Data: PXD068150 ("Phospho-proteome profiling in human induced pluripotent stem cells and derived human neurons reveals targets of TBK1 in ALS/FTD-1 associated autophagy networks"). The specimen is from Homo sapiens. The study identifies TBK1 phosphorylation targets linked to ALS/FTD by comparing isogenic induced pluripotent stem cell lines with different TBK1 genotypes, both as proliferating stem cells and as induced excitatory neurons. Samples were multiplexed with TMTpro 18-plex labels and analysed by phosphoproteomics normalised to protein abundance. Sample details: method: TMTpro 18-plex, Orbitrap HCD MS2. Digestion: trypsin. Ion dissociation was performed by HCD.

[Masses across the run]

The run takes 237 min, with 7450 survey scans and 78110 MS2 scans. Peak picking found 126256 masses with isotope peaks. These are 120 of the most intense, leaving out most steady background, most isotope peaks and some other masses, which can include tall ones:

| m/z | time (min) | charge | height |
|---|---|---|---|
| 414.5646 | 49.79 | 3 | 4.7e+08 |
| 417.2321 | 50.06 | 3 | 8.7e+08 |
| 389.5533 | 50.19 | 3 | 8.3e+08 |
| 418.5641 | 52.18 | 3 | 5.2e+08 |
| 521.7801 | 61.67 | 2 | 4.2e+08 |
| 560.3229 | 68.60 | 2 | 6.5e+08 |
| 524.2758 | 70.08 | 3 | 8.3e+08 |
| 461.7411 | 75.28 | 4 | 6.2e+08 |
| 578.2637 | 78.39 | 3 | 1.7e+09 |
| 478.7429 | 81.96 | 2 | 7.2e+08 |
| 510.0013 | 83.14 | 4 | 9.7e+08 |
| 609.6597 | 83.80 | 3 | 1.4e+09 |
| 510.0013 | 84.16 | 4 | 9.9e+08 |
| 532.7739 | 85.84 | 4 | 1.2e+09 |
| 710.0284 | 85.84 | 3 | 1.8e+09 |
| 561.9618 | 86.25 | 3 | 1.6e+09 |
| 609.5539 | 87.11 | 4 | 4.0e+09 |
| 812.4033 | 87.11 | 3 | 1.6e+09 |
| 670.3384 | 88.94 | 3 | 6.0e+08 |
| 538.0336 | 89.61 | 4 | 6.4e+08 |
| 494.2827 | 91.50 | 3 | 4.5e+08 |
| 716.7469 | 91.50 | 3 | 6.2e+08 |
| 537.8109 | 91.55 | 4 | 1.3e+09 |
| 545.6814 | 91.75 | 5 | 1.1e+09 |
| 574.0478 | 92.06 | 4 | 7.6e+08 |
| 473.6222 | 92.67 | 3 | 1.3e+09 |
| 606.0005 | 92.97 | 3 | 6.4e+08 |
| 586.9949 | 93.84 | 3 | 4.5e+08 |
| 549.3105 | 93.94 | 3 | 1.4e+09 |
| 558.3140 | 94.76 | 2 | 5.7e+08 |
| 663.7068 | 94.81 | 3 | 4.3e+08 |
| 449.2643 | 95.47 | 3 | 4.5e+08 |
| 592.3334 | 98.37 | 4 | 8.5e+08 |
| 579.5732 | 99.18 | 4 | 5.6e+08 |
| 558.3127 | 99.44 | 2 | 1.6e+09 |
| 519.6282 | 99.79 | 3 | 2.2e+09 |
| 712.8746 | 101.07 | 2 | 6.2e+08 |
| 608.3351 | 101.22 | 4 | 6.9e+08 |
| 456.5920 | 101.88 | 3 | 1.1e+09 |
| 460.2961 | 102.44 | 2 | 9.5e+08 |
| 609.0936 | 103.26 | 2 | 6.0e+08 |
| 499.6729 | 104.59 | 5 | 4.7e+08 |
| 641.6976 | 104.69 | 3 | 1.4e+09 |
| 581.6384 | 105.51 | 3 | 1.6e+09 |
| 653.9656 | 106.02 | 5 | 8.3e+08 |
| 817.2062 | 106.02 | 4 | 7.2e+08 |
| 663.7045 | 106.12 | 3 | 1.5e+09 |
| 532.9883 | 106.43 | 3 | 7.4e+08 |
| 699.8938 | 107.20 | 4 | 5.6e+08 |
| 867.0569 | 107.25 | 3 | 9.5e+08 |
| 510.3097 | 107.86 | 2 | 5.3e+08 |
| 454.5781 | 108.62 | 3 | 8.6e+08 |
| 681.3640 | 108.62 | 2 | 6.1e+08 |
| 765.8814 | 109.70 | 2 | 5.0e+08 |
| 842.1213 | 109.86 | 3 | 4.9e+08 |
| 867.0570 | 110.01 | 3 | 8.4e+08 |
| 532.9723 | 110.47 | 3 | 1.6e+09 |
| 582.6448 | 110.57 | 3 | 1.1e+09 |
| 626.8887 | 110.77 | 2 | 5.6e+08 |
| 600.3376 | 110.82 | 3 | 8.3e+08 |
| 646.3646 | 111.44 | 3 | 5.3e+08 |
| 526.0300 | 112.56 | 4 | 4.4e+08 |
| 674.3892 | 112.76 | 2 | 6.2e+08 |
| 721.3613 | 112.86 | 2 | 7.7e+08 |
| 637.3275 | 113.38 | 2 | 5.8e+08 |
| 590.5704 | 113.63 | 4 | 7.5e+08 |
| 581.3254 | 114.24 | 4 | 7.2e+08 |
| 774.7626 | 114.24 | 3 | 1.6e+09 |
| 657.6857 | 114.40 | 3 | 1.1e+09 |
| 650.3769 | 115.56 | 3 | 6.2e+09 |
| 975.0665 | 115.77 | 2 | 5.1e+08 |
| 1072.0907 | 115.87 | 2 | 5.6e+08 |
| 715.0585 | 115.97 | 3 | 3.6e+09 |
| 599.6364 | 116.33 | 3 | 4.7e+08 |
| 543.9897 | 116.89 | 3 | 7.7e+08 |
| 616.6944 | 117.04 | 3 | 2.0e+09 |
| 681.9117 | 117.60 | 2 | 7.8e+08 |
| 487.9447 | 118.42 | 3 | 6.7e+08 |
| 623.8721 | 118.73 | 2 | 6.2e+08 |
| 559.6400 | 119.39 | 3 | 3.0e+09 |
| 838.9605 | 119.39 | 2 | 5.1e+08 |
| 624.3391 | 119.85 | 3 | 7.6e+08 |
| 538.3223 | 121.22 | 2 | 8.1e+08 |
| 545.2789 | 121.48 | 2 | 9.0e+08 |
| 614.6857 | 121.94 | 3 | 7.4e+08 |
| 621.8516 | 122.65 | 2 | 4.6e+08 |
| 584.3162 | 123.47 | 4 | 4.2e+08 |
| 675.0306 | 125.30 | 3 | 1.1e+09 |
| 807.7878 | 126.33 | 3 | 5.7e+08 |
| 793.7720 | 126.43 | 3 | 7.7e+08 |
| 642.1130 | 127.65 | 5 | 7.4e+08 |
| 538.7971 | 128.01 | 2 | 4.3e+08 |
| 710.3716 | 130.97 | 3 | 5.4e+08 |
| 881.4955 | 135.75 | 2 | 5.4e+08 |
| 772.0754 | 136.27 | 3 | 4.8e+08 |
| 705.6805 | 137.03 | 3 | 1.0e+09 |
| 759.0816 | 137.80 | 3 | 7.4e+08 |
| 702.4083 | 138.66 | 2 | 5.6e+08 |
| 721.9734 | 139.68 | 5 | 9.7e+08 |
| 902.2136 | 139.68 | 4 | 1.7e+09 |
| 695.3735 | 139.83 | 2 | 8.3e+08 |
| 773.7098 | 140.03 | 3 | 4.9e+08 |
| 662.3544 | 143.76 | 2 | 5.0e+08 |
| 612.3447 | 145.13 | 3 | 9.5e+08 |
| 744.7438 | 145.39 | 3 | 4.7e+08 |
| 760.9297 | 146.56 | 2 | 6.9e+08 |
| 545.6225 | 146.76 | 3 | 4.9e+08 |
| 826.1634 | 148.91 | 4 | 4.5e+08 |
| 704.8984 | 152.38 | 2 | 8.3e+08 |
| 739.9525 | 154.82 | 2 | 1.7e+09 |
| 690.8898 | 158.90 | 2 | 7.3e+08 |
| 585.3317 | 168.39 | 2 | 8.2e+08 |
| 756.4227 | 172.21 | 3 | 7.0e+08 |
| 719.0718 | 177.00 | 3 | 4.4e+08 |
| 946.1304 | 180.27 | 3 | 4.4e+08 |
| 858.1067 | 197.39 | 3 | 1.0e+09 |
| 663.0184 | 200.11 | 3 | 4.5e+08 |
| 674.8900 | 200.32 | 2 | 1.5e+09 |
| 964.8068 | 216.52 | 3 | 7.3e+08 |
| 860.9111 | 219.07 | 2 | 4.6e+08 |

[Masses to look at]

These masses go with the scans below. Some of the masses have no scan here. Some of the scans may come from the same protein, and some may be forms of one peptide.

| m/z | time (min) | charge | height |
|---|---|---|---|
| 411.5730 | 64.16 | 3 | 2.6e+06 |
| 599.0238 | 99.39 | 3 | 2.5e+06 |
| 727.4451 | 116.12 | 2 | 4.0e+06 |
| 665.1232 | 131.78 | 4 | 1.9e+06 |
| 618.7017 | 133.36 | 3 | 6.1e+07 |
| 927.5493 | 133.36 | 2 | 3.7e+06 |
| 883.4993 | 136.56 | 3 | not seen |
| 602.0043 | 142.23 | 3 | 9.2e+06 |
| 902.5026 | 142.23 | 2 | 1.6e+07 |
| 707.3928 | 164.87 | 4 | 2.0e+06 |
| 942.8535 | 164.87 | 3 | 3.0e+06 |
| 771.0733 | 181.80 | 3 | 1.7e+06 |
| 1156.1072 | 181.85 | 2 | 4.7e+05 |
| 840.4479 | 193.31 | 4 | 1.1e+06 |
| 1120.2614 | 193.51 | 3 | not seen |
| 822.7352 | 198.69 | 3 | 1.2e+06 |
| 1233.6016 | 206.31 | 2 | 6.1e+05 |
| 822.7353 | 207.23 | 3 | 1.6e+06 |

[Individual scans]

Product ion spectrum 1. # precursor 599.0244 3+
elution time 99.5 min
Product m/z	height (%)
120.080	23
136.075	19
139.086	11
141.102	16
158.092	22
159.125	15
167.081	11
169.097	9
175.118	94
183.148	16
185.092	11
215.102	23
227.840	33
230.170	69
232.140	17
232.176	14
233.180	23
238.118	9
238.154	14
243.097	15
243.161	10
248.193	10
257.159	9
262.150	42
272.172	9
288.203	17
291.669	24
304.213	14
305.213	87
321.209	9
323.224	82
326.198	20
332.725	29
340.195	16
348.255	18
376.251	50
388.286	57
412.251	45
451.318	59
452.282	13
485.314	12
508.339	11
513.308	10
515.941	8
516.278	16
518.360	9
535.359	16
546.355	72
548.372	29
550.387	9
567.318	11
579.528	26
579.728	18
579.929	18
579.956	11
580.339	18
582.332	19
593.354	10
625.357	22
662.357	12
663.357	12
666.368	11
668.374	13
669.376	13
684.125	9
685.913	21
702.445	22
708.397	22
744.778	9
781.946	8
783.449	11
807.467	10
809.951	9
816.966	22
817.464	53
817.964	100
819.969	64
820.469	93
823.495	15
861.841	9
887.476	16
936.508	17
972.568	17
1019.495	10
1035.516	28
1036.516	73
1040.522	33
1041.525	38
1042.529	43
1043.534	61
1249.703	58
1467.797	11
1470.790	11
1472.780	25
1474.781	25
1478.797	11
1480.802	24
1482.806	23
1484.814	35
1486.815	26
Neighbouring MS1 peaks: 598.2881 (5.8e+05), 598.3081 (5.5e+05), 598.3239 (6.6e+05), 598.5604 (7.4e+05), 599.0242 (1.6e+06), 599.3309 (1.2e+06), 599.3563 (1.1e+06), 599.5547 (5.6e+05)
Ranked matches:
* [Acetyl]-AK[TMTpro]PLTDSEK[TMTpro]R (probable)
Explained peaks: y1 = 175.118, whole tag = 305.213, b2 = 546.355, y8 = 1249.703, y4^2 = 412.251, y8^2 = 625.357, y1-17 = 158.092, b6 = 972.568, y4 = 823.495, y2^2 = 304.213, a2 = 518.360

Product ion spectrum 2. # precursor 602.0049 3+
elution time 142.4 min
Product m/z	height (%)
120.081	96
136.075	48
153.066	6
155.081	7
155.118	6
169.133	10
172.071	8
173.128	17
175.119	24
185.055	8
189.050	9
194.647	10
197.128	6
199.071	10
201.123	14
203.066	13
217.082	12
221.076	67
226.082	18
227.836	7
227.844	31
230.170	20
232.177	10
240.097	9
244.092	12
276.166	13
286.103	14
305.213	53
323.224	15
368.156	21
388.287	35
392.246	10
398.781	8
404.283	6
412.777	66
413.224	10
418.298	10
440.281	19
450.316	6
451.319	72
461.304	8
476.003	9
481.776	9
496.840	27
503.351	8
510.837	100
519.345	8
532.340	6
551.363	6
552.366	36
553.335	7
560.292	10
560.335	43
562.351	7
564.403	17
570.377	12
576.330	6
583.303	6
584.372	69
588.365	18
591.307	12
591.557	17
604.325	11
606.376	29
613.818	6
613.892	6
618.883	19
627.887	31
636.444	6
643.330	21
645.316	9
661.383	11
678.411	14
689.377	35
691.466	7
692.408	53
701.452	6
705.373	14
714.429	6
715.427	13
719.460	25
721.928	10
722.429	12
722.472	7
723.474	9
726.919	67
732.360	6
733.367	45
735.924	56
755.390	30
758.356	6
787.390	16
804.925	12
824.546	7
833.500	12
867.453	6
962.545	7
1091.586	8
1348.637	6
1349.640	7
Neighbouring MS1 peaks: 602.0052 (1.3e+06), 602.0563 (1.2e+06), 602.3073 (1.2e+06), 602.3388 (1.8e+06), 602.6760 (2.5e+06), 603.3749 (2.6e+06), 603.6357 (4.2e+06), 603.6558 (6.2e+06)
Ranked matches:
* [TMTpro]-SK[TMTpro]PVFSESLSD (confident)
Explained peaks: b4^2 = 510.837, immonium F = 120.081, b5^2 = 584.372, b8-18^2 = 726.919, y2 = 221.076, b2^2 = 412.777, b8^2 = 735.924, whole tag = 305.213, b7^2 = 692.408, b6^2 = 627.887, b6-18^2 = 618.883, y2-18 = 203.066, b1 = 392.246, b3^2 = 461.304, b2 = 824.546
Probably co-isolated: [TMTpro]-LTSLNEEYTK[TMTpro], 3+, precursor 602.68. Ions: y1 = 451.319, b2 = 519.345, y2 = 552.366, b3 = 606.376, y3 = 715.427, b4 = 719.460, b5 = 833.500, b6 = 962.545, b7 = 1091.586

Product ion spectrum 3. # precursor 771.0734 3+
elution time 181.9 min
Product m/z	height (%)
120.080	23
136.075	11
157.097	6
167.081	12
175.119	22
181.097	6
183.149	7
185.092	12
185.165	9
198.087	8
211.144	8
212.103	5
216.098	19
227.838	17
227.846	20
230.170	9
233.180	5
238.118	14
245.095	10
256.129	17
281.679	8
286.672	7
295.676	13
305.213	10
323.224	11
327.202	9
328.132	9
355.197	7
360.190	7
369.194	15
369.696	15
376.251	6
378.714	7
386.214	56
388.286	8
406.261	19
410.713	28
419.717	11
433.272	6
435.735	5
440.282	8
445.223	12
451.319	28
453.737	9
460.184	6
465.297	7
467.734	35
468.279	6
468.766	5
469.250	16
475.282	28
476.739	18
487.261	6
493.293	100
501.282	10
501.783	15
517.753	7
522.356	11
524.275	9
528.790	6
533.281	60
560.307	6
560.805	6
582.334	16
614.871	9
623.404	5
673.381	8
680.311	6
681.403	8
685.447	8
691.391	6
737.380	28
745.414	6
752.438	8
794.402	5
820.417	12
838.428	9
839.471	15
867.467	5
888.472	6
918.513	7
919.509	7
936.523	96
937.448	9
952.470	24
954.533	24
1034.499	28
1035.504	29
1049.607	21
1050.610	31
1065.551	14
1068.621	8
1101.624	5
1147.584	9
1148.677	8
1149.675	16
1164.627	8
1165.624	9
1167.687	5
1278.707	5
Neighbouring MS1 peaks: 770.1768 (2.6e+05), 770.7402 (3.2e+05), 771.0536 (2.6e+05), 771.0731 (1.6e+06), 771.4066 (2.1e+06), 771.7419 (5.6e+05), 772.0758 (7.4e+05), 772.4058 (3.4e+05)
Ranked matches:
* [TMTpro]-TSPM[Oxidation]TNLVLPSAVLT[Phospho]PNR (confident)
Explained peaks: b2 = 493.293, y9-98 = 936.523, y3 = 386.214, y9 iso1 = 1035.504, y9 = 1034.499, b4 = 737.380, b2-18 = 475.282, b6 = 952.470, y1 = 175.119, y10-98 = 1049.607, b1 = 406.261, internal TN = 216.098, internal PSA = 256.129, y5-98 = 582.334, y4-98 = 469.250, y8-98 = 839.471, internal PSA-18 = 238.118, b7 = 1065.551, internal SP = 185.092, b5-18 = 820.417, internal SP-18 = 167.081, whole tag = 305.213, internal PM[Oxidation] = 245.095, internal NLV = 327.202, b8 iso1 = 1165.624, b5 = 838.428, y8 = 937.448, y10 = 1147.584, b4-64 = 673.381, internal TN-18 = 198.087, internal LP = 211.144, y11-98 = 1148.677, b8 = 1164.627, internal NLVL = 440.282, y6-98 = 681.403, y7-98 = 752.438, y9^2 = 517.753, internal PSAV = 355.197, a2 = 465.297, internal LP-28 = 183.149, b6-64 = 888.472, internal SP-28 = 157.097, internal PSAVL = 468.279, internal PM[Oxidation]TN = 460.184, y5 = 680.311, internal PN = 212.103, y9-98^2 = 468.766

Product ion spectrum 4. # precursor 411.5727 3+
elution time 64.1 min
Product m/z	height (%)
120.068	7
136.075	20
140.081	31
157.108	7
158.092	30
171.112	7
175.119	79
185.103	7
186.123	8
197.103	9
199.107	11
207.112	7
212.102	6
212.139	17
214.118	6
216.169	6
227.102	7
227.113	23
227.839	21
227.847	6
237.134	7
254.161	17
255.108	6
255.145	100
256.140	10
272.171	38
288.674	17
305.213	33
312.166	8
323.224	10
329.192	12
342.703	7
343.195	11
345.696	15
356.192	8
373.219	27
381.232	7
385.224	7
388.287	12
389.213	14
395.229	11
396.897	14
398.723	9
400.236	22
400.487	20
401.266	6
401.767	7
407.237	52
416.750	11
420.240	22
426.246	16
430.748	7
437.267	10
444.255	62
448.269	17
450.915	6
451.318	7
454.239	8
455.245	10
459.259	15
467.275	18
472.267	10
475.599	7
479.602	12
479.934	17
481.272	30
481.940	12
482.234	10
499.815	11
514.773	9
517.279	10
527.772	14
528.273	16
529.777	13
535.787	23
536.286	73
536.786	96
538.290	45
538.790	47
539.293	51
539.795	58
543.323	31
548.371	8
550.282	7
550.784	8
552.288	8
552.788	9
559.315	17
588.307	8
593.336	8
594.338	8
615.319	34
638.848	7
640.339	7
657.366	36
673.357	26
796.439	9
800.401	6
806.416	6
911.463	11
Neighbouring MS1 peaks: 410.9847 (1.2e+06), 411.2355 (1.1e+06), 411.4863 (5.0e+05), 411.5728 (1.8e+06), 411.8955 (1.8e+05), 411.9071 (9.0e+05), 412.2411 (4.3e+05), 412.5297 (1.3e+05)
Ranked matches:
* [TMTpro]-DRNVATPR (confident)
Explained peaks: y2-17 = 255.145, y1 = 175.119, y4 = 444.255, y7^2 = 407.237, y2 = 272.171, y6 = 657.366, whole tag = 305.213, y5 = 543.323, y1-17 = 158.092, b6^2 = 481.272, y3 = 373.219, b3-17 = 673.357, b1 = 420.240, b2-17 = 559.315, b2^2 = 288.674, y2-18 = 254.161, y4-18 = 426.246, b3^2 = 345.696, b4^2 = 395.229, b6-18^2 = 472.267, y7-17^2 = 398.723, y7-17 = 796.439, y3-17 = 356.192, y6-17 = 640.339, y1-18 = 157.108, b5^2 = 430.748, y4-17^2 = 214.118

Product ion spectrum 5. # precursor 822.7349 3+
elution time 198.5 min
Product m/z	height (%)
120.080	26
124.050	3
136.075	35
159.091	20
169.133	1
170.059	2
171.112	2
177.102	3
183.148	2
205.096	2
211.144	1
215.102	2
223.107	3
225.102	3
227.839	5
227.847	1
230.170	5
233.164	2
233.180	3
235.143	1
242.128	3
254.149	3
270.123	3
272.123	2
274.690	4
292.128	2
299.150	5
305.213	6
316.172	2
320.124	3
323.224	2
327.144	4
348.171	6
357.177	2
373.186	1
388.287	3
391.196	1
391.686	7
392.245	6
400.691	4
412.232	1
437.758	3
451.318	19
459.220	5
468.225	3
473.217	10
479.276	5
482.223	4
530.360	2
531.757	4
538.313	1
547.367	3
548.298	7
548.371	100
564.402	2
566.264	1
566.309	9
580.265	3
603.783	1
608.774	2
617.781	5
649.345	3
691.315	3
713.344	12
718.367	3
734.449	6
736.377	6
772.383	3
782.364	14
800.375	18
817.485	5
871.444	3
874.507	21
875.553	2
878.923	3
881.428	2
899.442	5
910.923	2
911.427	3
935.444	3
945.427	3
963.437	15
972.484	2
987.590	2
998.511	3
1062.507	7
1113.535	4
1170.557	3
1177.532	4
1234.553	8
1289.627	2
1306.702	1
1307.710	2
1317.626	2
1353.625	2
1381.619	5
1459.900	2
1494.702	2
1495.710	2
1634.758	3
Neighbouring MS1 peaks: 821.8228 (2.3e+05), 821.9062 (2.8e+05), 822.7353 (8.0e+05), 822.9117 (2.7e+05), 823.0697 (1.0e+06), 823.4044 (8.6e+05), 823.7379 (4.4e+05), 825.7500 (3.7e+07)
Ranked matches:
* [TMTpro]-SSSM[Oxidation]SYVDGFIGT[Phospho]WPK[TMTpro] (confident)
Explained peaks: y2 = 548.371, immonium Y = 136.075, immonium F = 120.080, y5-98 = 874.507, immonium W = 159.091, y1 = 451.318, b5 = 800.375, b6 = 963.437, b5-18 = 782.364, b4 = 713.344, b3 = 566.309, b9 = 1234.553, b7 = 1062.507, b3-18 = 548.298, b5-64 = 736.377, y3 = 734.449, b1 = 392.245, whole tag = 305.213, b2 = 479.276, y4-98 = 817.485, b10 = 1381.619, b6-64 = 899.442, b8 = 1177.532, b8-64 = 1113.535, y2^2 = 274.690, b6-18 = 945.427, b9-64 = 1170.557, y5-98^2 = 437.758, b4-64 = 649.345, b7-64 = 998.511, a6 = 935.444, a5 = 772.383, b13-98 = 1634.758, internal GF-28 = 177.102, internal DGF = 320.124, a10 = 1353.625, internal VDG = 272.123, b11 iso1 = 1495.710, internal GF = 205.096, y6-98 = 987.590, b11 = 1494.702, y5 = 972.484, internal IG = 171.112, internal VD = 215.102, b10-64 = 1317.626, y2-18 = 530.360, y9-98 iso1 = 1307.710, a3 = 538.313, y9-98 = 1306.702

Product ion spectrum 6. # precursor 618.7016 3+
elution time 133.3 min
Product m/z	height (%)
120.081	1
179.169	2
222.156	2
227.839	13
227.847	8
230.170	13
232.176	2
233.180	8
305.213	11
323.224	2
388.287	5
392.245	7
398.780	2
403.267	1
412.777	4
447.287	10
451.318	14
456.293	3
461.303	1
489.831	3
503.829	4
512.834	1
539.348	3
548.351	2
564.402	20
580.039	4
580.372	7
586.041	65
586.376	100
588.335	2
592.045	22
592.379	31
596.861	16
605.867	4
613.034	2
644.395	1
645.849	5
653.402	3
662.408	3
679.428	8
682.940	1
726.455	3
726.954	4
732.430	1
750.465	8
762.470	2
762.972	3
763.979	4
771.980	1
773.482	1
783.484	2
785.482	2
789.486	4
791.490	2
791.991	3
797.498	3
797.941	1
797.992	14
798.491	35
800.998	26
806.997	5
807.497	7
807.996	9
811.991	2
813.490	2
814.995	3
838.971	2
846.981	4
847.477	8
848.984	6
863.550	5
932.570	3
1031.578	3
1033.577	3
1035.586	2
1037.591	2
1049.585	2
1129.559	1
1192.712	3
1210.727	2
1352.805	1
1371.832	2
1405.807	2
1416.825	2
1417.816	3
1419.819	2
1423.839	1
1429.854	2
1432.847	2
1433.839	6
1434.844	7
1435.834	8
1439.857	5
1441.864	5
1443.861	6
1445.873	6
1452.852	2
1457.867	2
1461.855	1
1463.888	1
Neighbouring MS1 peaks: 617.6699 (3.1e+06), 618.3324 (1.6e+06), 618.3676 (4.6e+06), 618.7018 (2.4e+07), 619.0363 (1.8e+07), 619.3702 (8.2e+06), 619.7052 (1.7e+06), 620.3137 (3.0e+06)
Ranked matches:
* [TMTpro]-SK[TMTpro]S[Phospho]LADIK[TMTpro] (confident)
Explained peaks: prec-98^3 iso1 = 586.376, prec-98^3 = 586.041, y2 = 564.402, b6-98^2 = 596.861, y1 = 451.318, whole tag = 305.213, b3-98^2 = 447.287, y3 = 679.428, y4 = 750.465, b1 = 392.245, b6^2 = 645.849, y5 = 863.550, b2^2 = 412.777, b4-98^2 = 503.829, b5-98^2 = 539.348, y6-98 = 932.570, b6-98 = 1192.712, b7-98^2 = 653.402, y3-17 = 662.408, b5^2 = 588.335, y7-98^2 = 682.940

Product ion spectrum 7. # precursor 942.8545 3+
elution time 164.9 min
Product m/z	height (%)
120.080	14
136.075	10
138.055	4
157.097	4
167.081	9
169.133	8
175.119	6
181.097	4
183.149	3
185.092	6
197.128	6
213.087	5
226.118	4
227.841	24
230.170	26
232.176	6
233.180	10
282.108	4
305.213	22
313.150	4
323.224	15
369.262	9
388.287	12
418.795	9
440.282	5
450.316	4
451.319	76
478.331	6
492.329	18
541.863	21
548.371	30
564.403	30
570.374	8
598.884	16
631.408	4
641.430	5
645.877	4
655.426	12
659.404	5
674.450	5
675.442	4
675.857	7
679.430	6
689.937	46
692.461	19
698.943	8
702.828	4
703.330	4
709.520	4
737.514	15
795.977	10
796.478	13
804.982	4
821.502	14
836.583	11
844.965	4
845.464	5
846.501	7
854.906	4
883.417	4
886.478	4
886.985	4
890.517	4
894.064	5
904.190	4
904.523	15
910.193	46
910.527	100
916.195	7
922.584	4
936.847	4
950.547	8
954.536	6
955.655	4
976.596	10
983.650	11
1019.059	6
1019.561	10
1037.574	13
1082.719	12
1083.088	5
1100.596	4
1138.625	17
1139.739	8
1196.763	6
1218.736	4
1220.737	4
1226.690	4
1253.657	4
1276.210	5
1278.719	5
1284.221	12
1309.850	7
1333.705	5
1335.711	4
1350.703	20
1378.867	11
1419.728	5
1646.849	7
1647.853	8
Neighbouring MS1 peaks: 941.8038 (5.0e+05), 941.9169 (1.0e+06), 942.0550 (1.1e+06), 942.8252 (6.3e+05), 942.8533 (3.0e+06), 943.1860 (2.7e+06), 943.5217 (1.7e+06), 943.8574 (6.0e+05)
Ranked matches:
* [TMTpro]-K[TMTpro]VFVGGLS[Phospho]PDTSEEQIK[TMTpro] (confident)
Explained peaks: prec-98^3 iso1 = 910.527, y1 = 451.319, prec-98^3 = 910.193, b8-98^2 = 689.937, y2 = 564.403, whole tag = 305.213, b4^2 = 541.863, y9 = 1350.703, y3 = 692.461, b3^2 = 492.329, y7 = 1138.625, b6^2 = 598.884, b1 = 737.514, immonium F = 120.080, y4 = 821.502, y6 = 1037.574, b10-98^2 iso1 = 796.478, b4 = 1082.719, b7^2 = 655.426, b3 = 983.650, b2 = 836.583, b8-98 = 1378.867, y6-18 = 1019.561, b10-98^2 = 795.977, b2^2 = 418.795, b1^2 = 369.262, b5^2 = 570.374, b5 = 1139.739, y5 = 950.547, y13-98 iso1 = 1647.853, b7 = 1309.850, y9^2 = 675.857, b11-98^2 = 846.501, y13-98 = 1646.849, b6 = 1196.763, internal PD-28 = 185.092, b14-98^2 = 1019.059, b13-98^2 = 954.536, b15-98^2 = 1083.088, internal PD = 213.087, b10^2 iso1 = 845.464, y3-18 = 674.450, y10-98 = 1419.728, b11-18^2 iso1 = 886.985, prec-18^3 = 936.847, internal VG = 157.097, a1 = 709.520, a3 = 955.655, b10^2 = 844.965, b11-18^2 = 886.478, y8 = 1253.657

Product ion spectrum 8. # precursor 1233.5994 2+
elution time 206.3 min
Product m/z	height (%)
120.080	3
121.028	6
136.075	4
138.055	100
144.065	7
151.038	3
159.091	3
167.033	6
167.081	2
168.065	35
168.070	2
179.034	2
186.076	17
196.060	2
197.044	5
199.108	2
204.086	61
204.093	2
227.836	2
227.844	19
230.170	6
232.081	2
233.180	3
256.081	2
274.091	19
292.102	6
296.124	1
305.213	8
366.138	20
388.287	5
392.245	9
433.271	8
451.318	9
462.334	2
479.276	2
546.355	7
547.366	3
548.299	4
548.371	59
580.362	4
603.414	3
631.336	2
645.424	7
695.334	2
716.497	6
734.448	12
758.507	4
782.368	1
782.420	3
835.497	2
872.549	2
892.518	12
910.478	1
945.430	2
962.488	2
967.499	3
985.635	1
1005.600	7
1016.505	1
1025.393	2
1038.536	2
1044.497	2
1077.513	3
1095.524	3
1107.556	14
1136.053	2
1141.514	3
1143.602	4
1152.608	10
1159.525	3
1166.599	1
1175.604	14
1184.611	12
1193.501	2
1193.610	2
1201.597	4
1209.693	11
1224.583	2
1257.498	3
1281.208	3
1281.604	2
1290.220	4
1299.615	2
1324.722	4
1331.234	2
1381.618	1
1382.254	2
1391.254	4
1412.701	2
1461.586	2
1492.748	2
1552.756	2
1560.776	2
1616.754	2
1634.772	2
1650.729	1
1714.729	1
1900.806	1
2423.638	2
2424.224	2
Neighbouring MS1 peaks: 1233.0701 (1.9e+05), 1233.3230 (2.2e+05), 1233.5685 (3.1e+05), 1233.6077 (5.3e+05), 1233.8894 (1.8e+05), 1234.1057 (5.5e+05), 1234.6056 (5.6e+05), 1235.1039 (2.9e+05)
The same neutral mass as scan 5, at another charge, but 8 min later. A modification may sit on another residue here, which would move the fragments between the two sites. Recurring here: that scan's b1, b2, y1, y2 and y3.
Ranked matches:
* [TMTpro]-SSS[Phospho]M[Oxidation]SYVDGFIGTWPK[TMTpro] (likely)
* [TMTpro]-SSSM[Oxidation]S[Phospho]YVDGFIGTWPK[TMTpro] (unlikely)
Explained peaks, taking the likeliest candidate: y2 = 548.371, prec-98^2 = 1184.611, y5 = 892.518, y3 = 734.448, y8 = 1209.693, b1 = 392.245, y1 = 451.318, whole tag = 305.213, y6 = 1005.600, y9 = 1324.722, immonium Y = 136.075, b3-98 = 548.299, prec-64^2 = 1201.597, immonium F = 120.080, b8 = 1257.498, immonium W = 159.091, b8-98 = 1159.525, y4 = 835.497, b7-98 = 1044.497, prec-18^2 = 1224.583, b10 = 1461.586, b2 = 479.276, b8-64 = 1193.501, b13-98 = 1634.772, b6-98 = 945.430, b4-98 = 695.334, b6-18 = 1025.393, b13-18 = 1714.729, b14-18 = 1900.806, b5-98 = 782.368

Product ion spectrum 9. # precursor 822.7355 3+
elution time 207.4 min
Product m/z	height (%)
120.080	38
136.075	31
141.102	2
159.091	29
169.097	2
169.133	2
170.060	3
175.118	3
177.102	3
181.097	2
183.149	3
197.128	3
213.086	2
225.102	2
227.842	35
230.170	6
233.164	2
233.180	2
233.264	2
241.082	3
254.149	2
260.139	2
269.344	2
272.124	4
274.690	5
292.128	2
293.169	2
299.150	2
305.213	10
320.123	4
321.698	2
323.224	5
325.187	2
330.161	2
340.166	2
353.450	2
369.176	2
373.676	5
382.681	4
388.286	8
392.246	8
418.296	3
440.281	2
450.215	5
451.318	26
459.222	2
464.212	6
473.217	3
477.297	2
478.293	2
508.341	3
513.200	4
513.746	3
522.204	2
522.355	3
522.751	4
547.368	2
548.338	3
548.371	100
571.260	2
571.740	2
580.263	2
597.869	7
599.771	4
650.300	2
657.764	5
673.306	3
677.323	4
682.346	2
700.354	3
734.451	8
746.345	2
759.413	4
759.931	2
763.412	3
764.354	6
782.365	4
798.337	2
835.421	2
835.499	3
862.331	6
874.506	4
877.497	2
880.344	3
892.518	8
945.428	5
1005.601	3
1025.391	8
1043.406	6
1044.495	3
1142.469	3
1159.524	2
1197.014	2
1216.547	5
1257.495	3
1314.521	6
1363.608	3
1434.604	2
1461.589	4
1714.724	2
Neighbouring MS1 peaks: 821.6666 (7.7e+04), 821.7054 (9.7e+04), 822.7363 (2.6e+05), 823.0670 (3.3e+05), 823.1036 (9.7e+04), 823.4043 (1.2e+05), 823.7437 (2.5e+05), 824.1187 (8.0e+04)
The same precursor as scan 5, but 9 min later. A modification may sit on another residue here, which would move the fragments between the two sites. Recurring here: scan 5's b1, y1, y2, y2^2 and y3.
Ranked matches:
* [TMTpro]-SSS[Phospho]M[Oxidation]SYVDGFIGTWPK[TMTpro] (possible)
* [TMTpro]-SS[Phospho]SM[Oxidation]SYVDGFIGTWPK[TMTpro] (possible)
Explained peaks, taking the likeliest candidate: y2 = 548.371, immonium F = 120.080, immonium Y = 136.075, immonium W = 159.091, y1 = 451.318, whole tag = 305.213, b6-18 = 1025.391, y5 = 892.518, b1 = 392.246, y3 = 734.451, b5-18 = 862.331, b6 = 1043.406, b9 = 1314.521, y2^2 = 274.690, b9-98 = 1216.547, b6-98 = 945.428, internal DGF = 320.123, internal VDG = 272.124, b10 = 1461.589, b5-98 = 782.365, y5-18 = 874.506, b8 = 1257.495, b7-98 = 1044.495, b7 = 1142.469, y4 = 835.499, b5 = 880.344, y6 = 1005.601, b10-98 = 1363.608, b13-18 = 1714.724, b8-98 = 1159.524

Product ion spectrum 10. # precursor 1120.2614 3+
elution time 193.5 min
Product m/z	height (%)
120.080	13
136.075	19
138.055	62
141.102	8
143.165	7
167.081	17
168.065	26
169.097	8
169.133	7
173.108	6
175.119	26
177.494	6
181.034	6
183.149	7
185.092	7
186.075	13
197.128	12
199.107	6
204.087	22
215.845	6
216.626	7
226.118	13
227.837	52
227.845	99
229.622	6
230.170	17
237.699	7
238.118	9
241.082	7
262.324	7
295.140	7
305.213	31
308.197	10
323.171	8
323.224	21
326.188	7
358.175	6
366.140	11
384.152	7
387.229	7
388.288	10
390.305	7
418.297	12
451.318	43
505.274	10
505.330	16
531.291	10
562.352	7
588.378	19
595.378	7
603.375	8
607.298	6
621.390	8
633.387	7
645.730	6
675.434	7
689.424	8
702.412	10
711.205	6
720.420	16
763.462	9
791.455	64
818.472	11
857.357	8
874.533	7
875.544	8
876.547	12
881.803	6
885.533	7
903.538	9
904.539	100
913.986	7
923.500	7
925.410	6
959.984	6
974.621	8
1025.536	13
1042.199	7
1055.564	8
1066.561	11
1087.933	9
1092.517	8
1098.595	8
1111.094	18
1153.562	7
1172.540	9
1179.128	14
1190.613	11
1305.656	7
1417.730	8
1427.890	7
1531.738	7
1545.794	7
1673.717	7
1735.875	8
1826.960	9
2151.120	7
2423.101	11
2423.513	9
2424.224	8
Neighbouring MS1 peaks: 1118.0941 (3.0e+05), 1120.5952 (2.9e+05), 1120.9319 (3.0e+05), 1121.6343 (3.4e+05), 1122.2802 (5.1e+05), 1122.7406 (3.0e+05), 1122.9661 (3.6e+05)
Ranked matches:
* [TMTpro]-ISQSALPPLPGS[Phospho]PAIQINGEWETHK[TMTpro] (confident)
Explained peaks: b6 = 904.539, b5 = 791.455, y1 = 451.318, whole tag = 305.213, y2 = 588.378, b2 = 505.330, b4 = 720.420, y19-98^2 = 1179.128, y16-98^2 = 1025.536, b1 = 418.297, a6 = 876.547, y4 = 818.472, y7 = 1190.613, b4-18 = 702.412, internal LPP = 308.197, y13 = 1826.960, a5 = 763.462, y3 = 689.424, y9 = 1417.730, b3 = 633.387, y10 = 1545.794, y13^2 = 913.986, a1 = 390.305

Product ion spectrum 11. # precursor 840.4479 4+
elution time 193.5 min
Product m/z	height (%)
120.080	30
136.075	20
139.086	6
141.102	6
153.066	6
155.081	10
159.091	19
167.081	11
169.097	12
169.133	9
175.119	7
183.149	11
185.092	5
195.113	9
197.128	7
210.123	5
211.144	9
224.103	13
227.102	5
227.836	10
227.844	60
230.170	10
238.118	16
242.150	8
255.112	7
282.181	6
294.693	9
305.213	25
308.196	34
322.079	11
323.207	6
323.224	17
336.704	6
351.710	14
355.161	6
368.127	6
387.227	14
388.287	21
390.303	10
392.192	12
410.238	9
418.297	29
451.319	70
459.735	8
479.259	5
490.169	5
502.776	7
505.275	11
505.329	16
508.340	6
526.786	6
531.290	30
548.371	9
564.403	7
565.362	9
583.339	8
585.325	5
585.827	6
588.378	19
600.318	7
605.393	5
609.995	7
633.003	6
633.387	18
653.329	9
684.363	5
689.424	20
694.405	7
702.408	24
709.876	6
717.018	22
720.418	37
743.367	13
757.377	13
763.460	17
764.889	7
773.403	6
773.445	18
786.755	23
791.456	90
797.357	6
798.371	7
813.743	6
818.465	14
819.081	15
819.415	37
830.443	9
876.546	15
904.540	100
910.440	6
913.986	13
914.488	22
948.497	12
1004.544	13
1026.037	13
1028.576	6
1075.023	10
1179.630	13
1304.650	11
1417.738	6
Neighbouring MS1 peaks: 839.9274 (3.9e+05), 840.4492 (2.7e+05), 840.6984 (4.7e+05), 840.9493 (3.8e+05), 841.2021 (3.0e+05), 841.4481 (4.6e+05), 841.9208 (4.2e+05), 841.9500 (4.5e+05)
Same neutral mass as scan 10, in a different charge state and at about the same time. Recurring here: that scan's b5, b6, y1, y2, y3, y4, y9 and y13^2.
Ranked matches:
* [TMTpro]-ISQSALPPLPGS[Phospho]PAIQINGEWETHK[TMTpro] (confident)
Explained peaks: b6 = 904.540, b5 = 791.456, y1 = 451.319, y19^3 iso1 = 819.415, b4 = 720.418, internal LPP = 308.196, b1 = 418.297, whole tag = 305.213, b4-18 = 702.408, y13^2 iso1 = 914.488, y3 = 689.424, y2 = 588.378, immonium W = 159.091, b3 = 633.387, b5-18 = 773.445, a5 = 763.460, b2 = 505.329, a6 = 876.546, y19^3 = 819.081, y4 = 818.465, y13^2 = 913.986, y5 = 1004.544, internal PA = 169.097, y14-98^2 = 948.497, y8 = 1304.650, internal PGS[Phospho] = 322.079, internal LP-28 = 183.149, a1 = 390.303, internal PG = 155.081, internal PAIQ = 410.238, internal LP = 211.144, y2^2 = 294.693, internal PP = 195.113, internal IQ = 242.150, y5^2 = 502.776, y10-17^2 = 764.889, y9 = 1417.738, internal PA-28 = 141.102, internal ALP = 282.181, y3-17^2 = 336.704, y10^2 = 773.403, internal PGS[Phospho]PA = 490.169, a3 = 605.393

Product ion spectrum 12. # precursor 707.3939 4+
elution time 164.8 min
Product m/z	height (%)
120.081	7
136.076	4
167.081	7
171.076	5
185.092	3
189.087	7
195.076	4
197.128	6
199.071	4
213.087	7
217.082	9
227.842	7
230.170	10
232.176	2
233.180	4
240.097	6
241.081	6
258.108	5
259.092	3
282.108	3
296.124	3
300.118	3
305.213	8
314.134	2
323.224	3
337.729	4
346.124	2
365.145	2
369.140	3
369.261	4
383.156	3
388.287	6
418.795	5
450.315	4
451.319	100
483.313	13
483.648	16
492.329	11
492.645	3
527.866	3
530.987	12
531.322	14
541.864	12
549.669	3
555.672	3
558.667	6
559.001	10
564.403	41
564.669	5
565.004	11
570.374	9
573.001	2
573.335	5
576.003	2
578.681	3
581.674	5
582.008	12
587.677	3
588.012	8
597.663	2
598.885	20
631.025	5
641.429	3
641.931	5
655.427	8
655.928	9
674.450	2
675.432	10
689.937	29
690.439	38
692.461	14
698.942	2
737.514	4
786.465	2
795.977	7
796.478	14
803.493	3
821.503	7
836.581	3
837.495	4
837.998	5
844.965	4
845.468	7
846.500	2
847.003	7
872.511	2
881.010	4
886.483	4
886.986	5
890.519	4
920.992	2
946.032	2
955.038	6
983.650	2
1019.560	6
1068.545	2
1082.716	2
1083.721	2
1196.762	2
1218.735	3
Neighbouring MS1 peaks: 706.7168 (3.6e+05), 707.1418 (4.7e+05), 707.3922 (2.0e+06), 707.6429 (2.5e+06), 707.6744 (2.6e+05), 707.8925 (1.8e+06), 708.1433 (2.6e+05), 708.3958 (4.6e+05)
The same neutral mass as scan 7, at another charge and at about the same time. Recurring here: that scan's b6, b6^2, b7^2, b10^2, y1, y2, y3 and y4.
Ranked matches:
* [TMTpro]-K[TMTpro]VFVGGLS[Phospho]PDTSEEQIK[TMTpro] (confident)
Explained peaks: y1 = 451.319, y2 = 564.403, b8-98^2 iso1 = 690.439, b8-98^2 = 689.937, b6^2 = 598.885, y3 = 692.461, b4^2 = 541.864, b3^2 = 492.329, y3-17 = 675.432, b7^2 iso1 = 655.928, b5^2 = 570.374, internal DT = 217.082, whole tag = 305.213, b7^2 = 655.427, immonium F = 120.081, internal PD = 213.087, y4 = 821.503, internal TS = 189.087, b10-98^2 = 795.977, b10^2 iso1 = 845.468, y6-18 = 1019.560, internal EQ-18 = 240.097, internal EE-18 = 241.081, b2^2 = 418.795, internal EQ = 258.108, b11-18^2 iso1 = 886.986, internal TS-18 = 171.076, internal DT-18 = 199.071, b1 = 737.514, b1^2 = 369.261, b10^2 = 844.965, b11-18^2 = 886.483, internal EE = 259.092, b2 = 836.581, internal PDT-18 = 296.124, internal PD-28 = 185.092, y4-18 = 803.493, b4 iso1 = 1083.721, internal PDT = 314.134, internal SEE = 346.124, b4 = 1082.716, b11-98^2 = 846.500, y3-18 = 674.450, b3 = 983.650, b6 = 1196.762

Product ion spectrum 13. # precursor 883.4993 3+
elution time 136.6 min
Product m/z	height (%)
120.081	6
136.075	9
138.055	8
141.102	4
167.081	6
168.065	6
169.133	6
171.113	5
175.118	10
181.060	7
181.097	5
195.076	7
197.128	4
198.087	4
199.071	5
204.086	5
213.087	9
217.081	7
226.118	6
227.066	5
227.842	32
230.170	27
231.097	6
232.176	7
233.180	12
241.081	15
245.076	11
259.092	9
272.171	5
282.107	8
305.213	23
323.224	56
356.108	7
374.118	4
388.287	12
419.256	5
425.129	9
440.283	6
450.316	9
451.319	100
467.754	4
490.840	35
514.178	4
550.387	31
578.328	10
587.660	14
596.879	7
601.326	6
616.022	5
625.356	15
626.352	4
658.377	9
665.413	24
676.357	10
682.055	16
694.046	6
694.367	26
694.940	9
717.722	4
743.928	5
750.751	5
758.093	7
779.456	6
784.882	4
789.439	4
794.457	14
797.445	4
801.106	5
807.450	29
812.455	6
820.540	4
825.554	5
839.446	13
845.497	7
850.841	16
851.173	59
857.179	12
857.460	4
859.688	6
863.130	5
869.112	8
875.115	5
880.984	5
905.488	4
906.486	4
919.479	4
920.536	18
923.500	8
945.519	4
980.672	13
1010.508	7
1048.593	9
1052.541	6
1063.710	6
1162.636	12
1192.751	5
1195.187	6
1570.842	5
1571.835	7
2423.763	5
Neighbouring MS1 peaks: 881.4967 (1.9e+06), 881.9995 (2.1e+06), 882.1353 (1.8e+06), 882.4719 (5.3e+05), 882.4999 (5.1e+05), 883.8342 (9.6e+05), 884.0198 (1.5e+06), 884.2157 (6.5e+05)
Ranked matches:
* [TMTpro]-NSSTIIQNPVET[Phospho]PK[TMTpro]K[TMTpro] (confident)
Explained peaks: y1 = 451.319, y3^2 = 490.840, b5 = 807.450, b4 = 694.367, whole tag = 305.213, b6 = 920.536, prec-98^3 = 850.841, y3 = 980.672, b8 = 1162.636, b4-18 = 676.357, b7 = 1048.593, y7-98^2 = 694.940, b12-98 iso1 = 1571.835, y5-98^2 = 596.879, a5 = 779.456, y4-98 = 1063.710, b1 = 419.256, b12-98 = 1570.842, y5-98 = 1192.751, y7^2 = 743.928, b5-18 = 789.439

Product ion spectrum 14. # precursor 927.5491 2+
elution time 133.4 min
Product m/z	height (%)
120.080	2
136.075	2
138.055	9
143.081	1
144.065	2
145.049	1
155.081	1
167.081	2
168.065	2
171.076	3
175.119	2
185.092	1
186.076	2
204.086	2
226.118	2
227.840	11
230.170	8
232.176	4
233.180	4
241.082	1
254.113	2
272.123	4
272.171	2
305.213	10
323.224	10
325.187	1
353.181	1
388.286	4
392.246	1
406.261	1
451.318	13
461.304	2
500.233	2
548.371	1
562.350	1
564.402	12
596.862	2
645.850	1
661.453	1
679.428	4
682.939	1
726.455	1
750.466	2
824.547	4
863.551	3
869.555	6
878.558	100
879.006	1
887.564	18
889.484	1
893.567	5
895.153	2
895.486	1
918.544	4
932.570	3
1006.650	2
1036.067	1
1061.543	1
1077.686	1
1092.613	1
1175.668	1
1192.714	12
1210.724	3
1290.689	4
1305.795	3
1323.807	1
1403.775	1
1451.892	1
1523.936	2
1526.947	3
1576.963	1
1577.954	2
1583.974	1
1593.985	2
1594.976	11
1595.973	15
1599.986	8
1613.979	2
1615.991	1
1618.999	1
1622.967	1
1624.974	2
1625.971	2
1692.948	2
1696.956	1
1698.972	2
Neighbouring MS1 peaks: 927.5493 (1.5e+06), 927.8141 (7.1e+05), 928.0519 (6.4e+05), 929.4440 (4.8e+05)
The same neutral mass as scan 6, at another charge and at about the same time. Shared peaks include that scan's b1, b6^2, y1, y2, y3, y4 and y5.
Ranked matches:
* [TMTpro]-SK[TMTpro]S[Phospho]LADIK[TMTpro] (confident)
Explained peaks: prec-98^2 = 878.558, y1 = 451.318, y2 = 564.402, b6-98 = 1192.714, whole tag = 305.213, b3-98 = 893.567, b6 = 1290.689, prec-18^2 = 918.544, b2 = 824.547, y3 = 679.428, y6-98 = 932.570, b7-98 = 1305.795, y5 = 863.551, y4 = 750.466, b4-98 = 1006.650, b6-98^2 = 596.862, b5-98 = 1077.686, b5 = 1175.668, b6^2 = 645.850, b7 = 1403.775, b1 = 392.246, y7-98^2 = 682.939

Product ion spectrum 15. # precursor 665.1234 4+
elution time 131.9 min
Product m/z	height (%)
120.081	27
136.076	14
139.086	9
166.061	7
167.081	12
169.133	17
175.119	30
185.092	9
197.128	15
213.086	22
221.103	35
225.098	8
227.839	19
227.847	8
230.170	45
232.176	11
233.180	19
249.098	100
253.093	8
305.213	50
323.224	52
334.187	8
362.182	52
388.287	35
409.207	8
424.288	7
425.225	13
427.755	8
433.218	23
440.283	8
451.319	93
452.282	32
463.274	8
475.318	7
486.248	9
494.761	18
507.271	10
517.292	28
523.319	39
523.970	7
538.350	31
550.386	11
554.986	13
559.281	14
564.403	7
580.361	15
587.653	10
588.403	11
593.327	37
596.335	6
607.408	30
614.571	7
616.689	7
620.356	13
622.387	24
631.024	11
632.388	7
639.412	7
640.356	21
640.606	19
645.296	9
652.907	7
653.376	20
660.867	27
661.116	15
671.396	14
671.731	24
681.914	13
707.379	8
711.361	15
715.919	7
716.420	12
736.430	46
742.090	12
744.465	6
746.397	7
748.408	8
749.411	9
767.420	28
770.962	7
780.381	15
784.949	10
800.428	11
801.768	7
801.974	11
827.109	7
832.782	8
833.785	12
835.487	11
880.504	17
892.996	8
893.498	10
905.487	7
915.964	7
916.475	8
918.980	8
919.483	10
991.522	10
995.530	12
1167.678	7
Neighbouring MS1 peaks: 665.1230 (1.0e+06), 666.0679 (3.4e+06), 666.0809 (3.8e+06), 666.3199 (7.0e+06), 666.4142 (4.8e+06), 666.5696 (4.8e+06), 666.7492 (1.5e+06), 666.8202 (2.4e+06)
Ranked matches:
* [TMTpro]-FAVNHDEK[TMTpro]LDLNDSK[TMTpro] (confident)
Explained peaks: y1 = 451.319, whole tag = 305.213, b4 = 736.430, b2 = 523.319, b10^3 = 593.327, b1 = 452.282, y2 = 538.350, b8^3 = 517.292, y4 = 767.420, immonium F = 120.081, prec-17^4 = 660.867, b3 = 622.387, y3 = 653.376, b6^2 = 494.761, y5 = 880.504, prec-17^4 iso1 = 661.116, b7^2 = 559.281, b9^3 = 554.986, y6 = 995.530, b11^3 = 631.024, y9^2 = 835.487, y10^2 iso1 = 893.498, y4-18 = 749.411, b6-17^2 = 486.248, b13^3 = 707.379, y10^2 = 892.996, a1 = 424.288, y8^2 = 770.962

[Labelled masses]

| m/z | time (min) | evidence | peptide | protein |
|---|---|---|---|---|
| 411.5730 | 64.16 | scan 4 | [TMTpro]-DRNVATPR | PYGB (or a close relative) |
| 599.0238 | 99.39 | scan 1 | [Acetyl]-AK[TMTpro]PLTDSEK[TMTpro]R | PYGB |
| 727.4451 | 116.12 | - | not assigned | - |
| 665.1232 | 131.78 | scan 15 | [TMTpro]-FAVNHDEK[TMTpro]LDLNDSK[TMTpro] | ARHGAP12 |
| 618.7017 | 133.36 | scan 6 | [TMTpro]-SK[TMTpro]S[Phospho]LADIK[TMTpro] | CAMSAP2 |
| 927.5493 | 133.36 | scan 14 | [TMTpro]-SK[TMTpro]S[Phospho]LADIK[TMTpro] | CAMSAP2 |
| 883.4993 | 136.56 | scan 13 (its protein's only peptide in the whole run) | [TMTpro]-NSSTIIQNPVET[Phospho]PK[TMTpro]K[TMTpro] | COIL (rests on one peptide) |
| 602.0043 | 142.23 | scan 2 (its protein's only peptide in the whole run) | [TMTpro]-SK[TMTpro]PVFSESLSD | TIMM8A (rests on one peptide) |
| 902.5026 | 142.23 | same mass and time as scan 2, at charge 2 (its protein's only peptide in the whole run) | [TMTpro]-SK[TMTpro]PVFSESLSD | TIMM8A (rests on one peptide) |
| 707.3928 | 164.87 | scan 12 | [TMTpro]-K[TMTpro]VFVGGLS[Phospho]PDTSEEQIK[TMTpro] | HNRNPDL |
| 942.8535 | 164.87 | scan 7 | [TMTpro]-K[TMTpro]VFVGGLS[Phospho]PDTSEEQIK[TMTpro] | HNRNPDL |
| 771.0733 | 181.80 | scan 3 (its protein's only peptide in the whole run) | [TMTpro]-TSPM[Oxidation]TNLVLPSAVLT[Phospho]PNR | WDSUB1 (rests on one peptide) |
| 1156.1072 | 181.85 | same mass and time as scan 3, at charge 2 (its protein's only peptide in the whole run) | [TMTpro]-TSPM[Oxidation]TNLVLPSAVLT[Phospho]PNR | WDSUB1 (rests on one peptide) |
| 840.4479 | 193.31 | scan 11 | [TMTpro]-ISQSALPPLPGS[Phospho]PAIQINGEWETHK[TMTpro] | ARHGAP12 |
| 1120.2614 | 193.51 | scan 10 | [TMTpro]-ISQSALPPLPGS[Phospho]PAIQINGEWETHK[TMTpro] | ARHGAP12 |
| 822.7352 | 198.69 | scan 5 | [TMTpro]-SSSM[Oxidation]SYVDGFIGT[Phospho]WPK[TMTpro] | CAMSAP2 |
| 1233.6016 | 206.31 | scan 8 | [TMTpro]-SSS[Phospho]M[Oxidation]SYVDGFIGTWPK[TMTpro] (site uncertain) | CAMSAP2 |
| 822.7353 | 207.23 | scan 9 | [TMTpro]-SSS[Phospho]M[Oxidation]SYVDGFIGTWPK[TMTpro] (site uncertain) | CAMSAP2 |

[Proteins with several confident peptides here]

- Scans 1 and 4: 2 peptides of Glycogen phosphorylase, brain form (PYGB, P11216). These scans cover residues 2-11 and 43-50 of its 843 residues. 1 of the peptides could also come from a close relative.
- Scans 5, 6, 8, 9 and 14: 2 peptides of Calmodulin-regulated spectrin-associated protein 2 (CAMSAP2, Q08AD1). These scans cover residues 414-429 and 842-849 of its 1489 residues.
- Scans 10, 11 and 15: 2 peptides of Rho GTPase-activating protein 12 (ARHGAP12, Q8IWW6). These scans cover residues 251-275 and 705-719 of its 846 residues.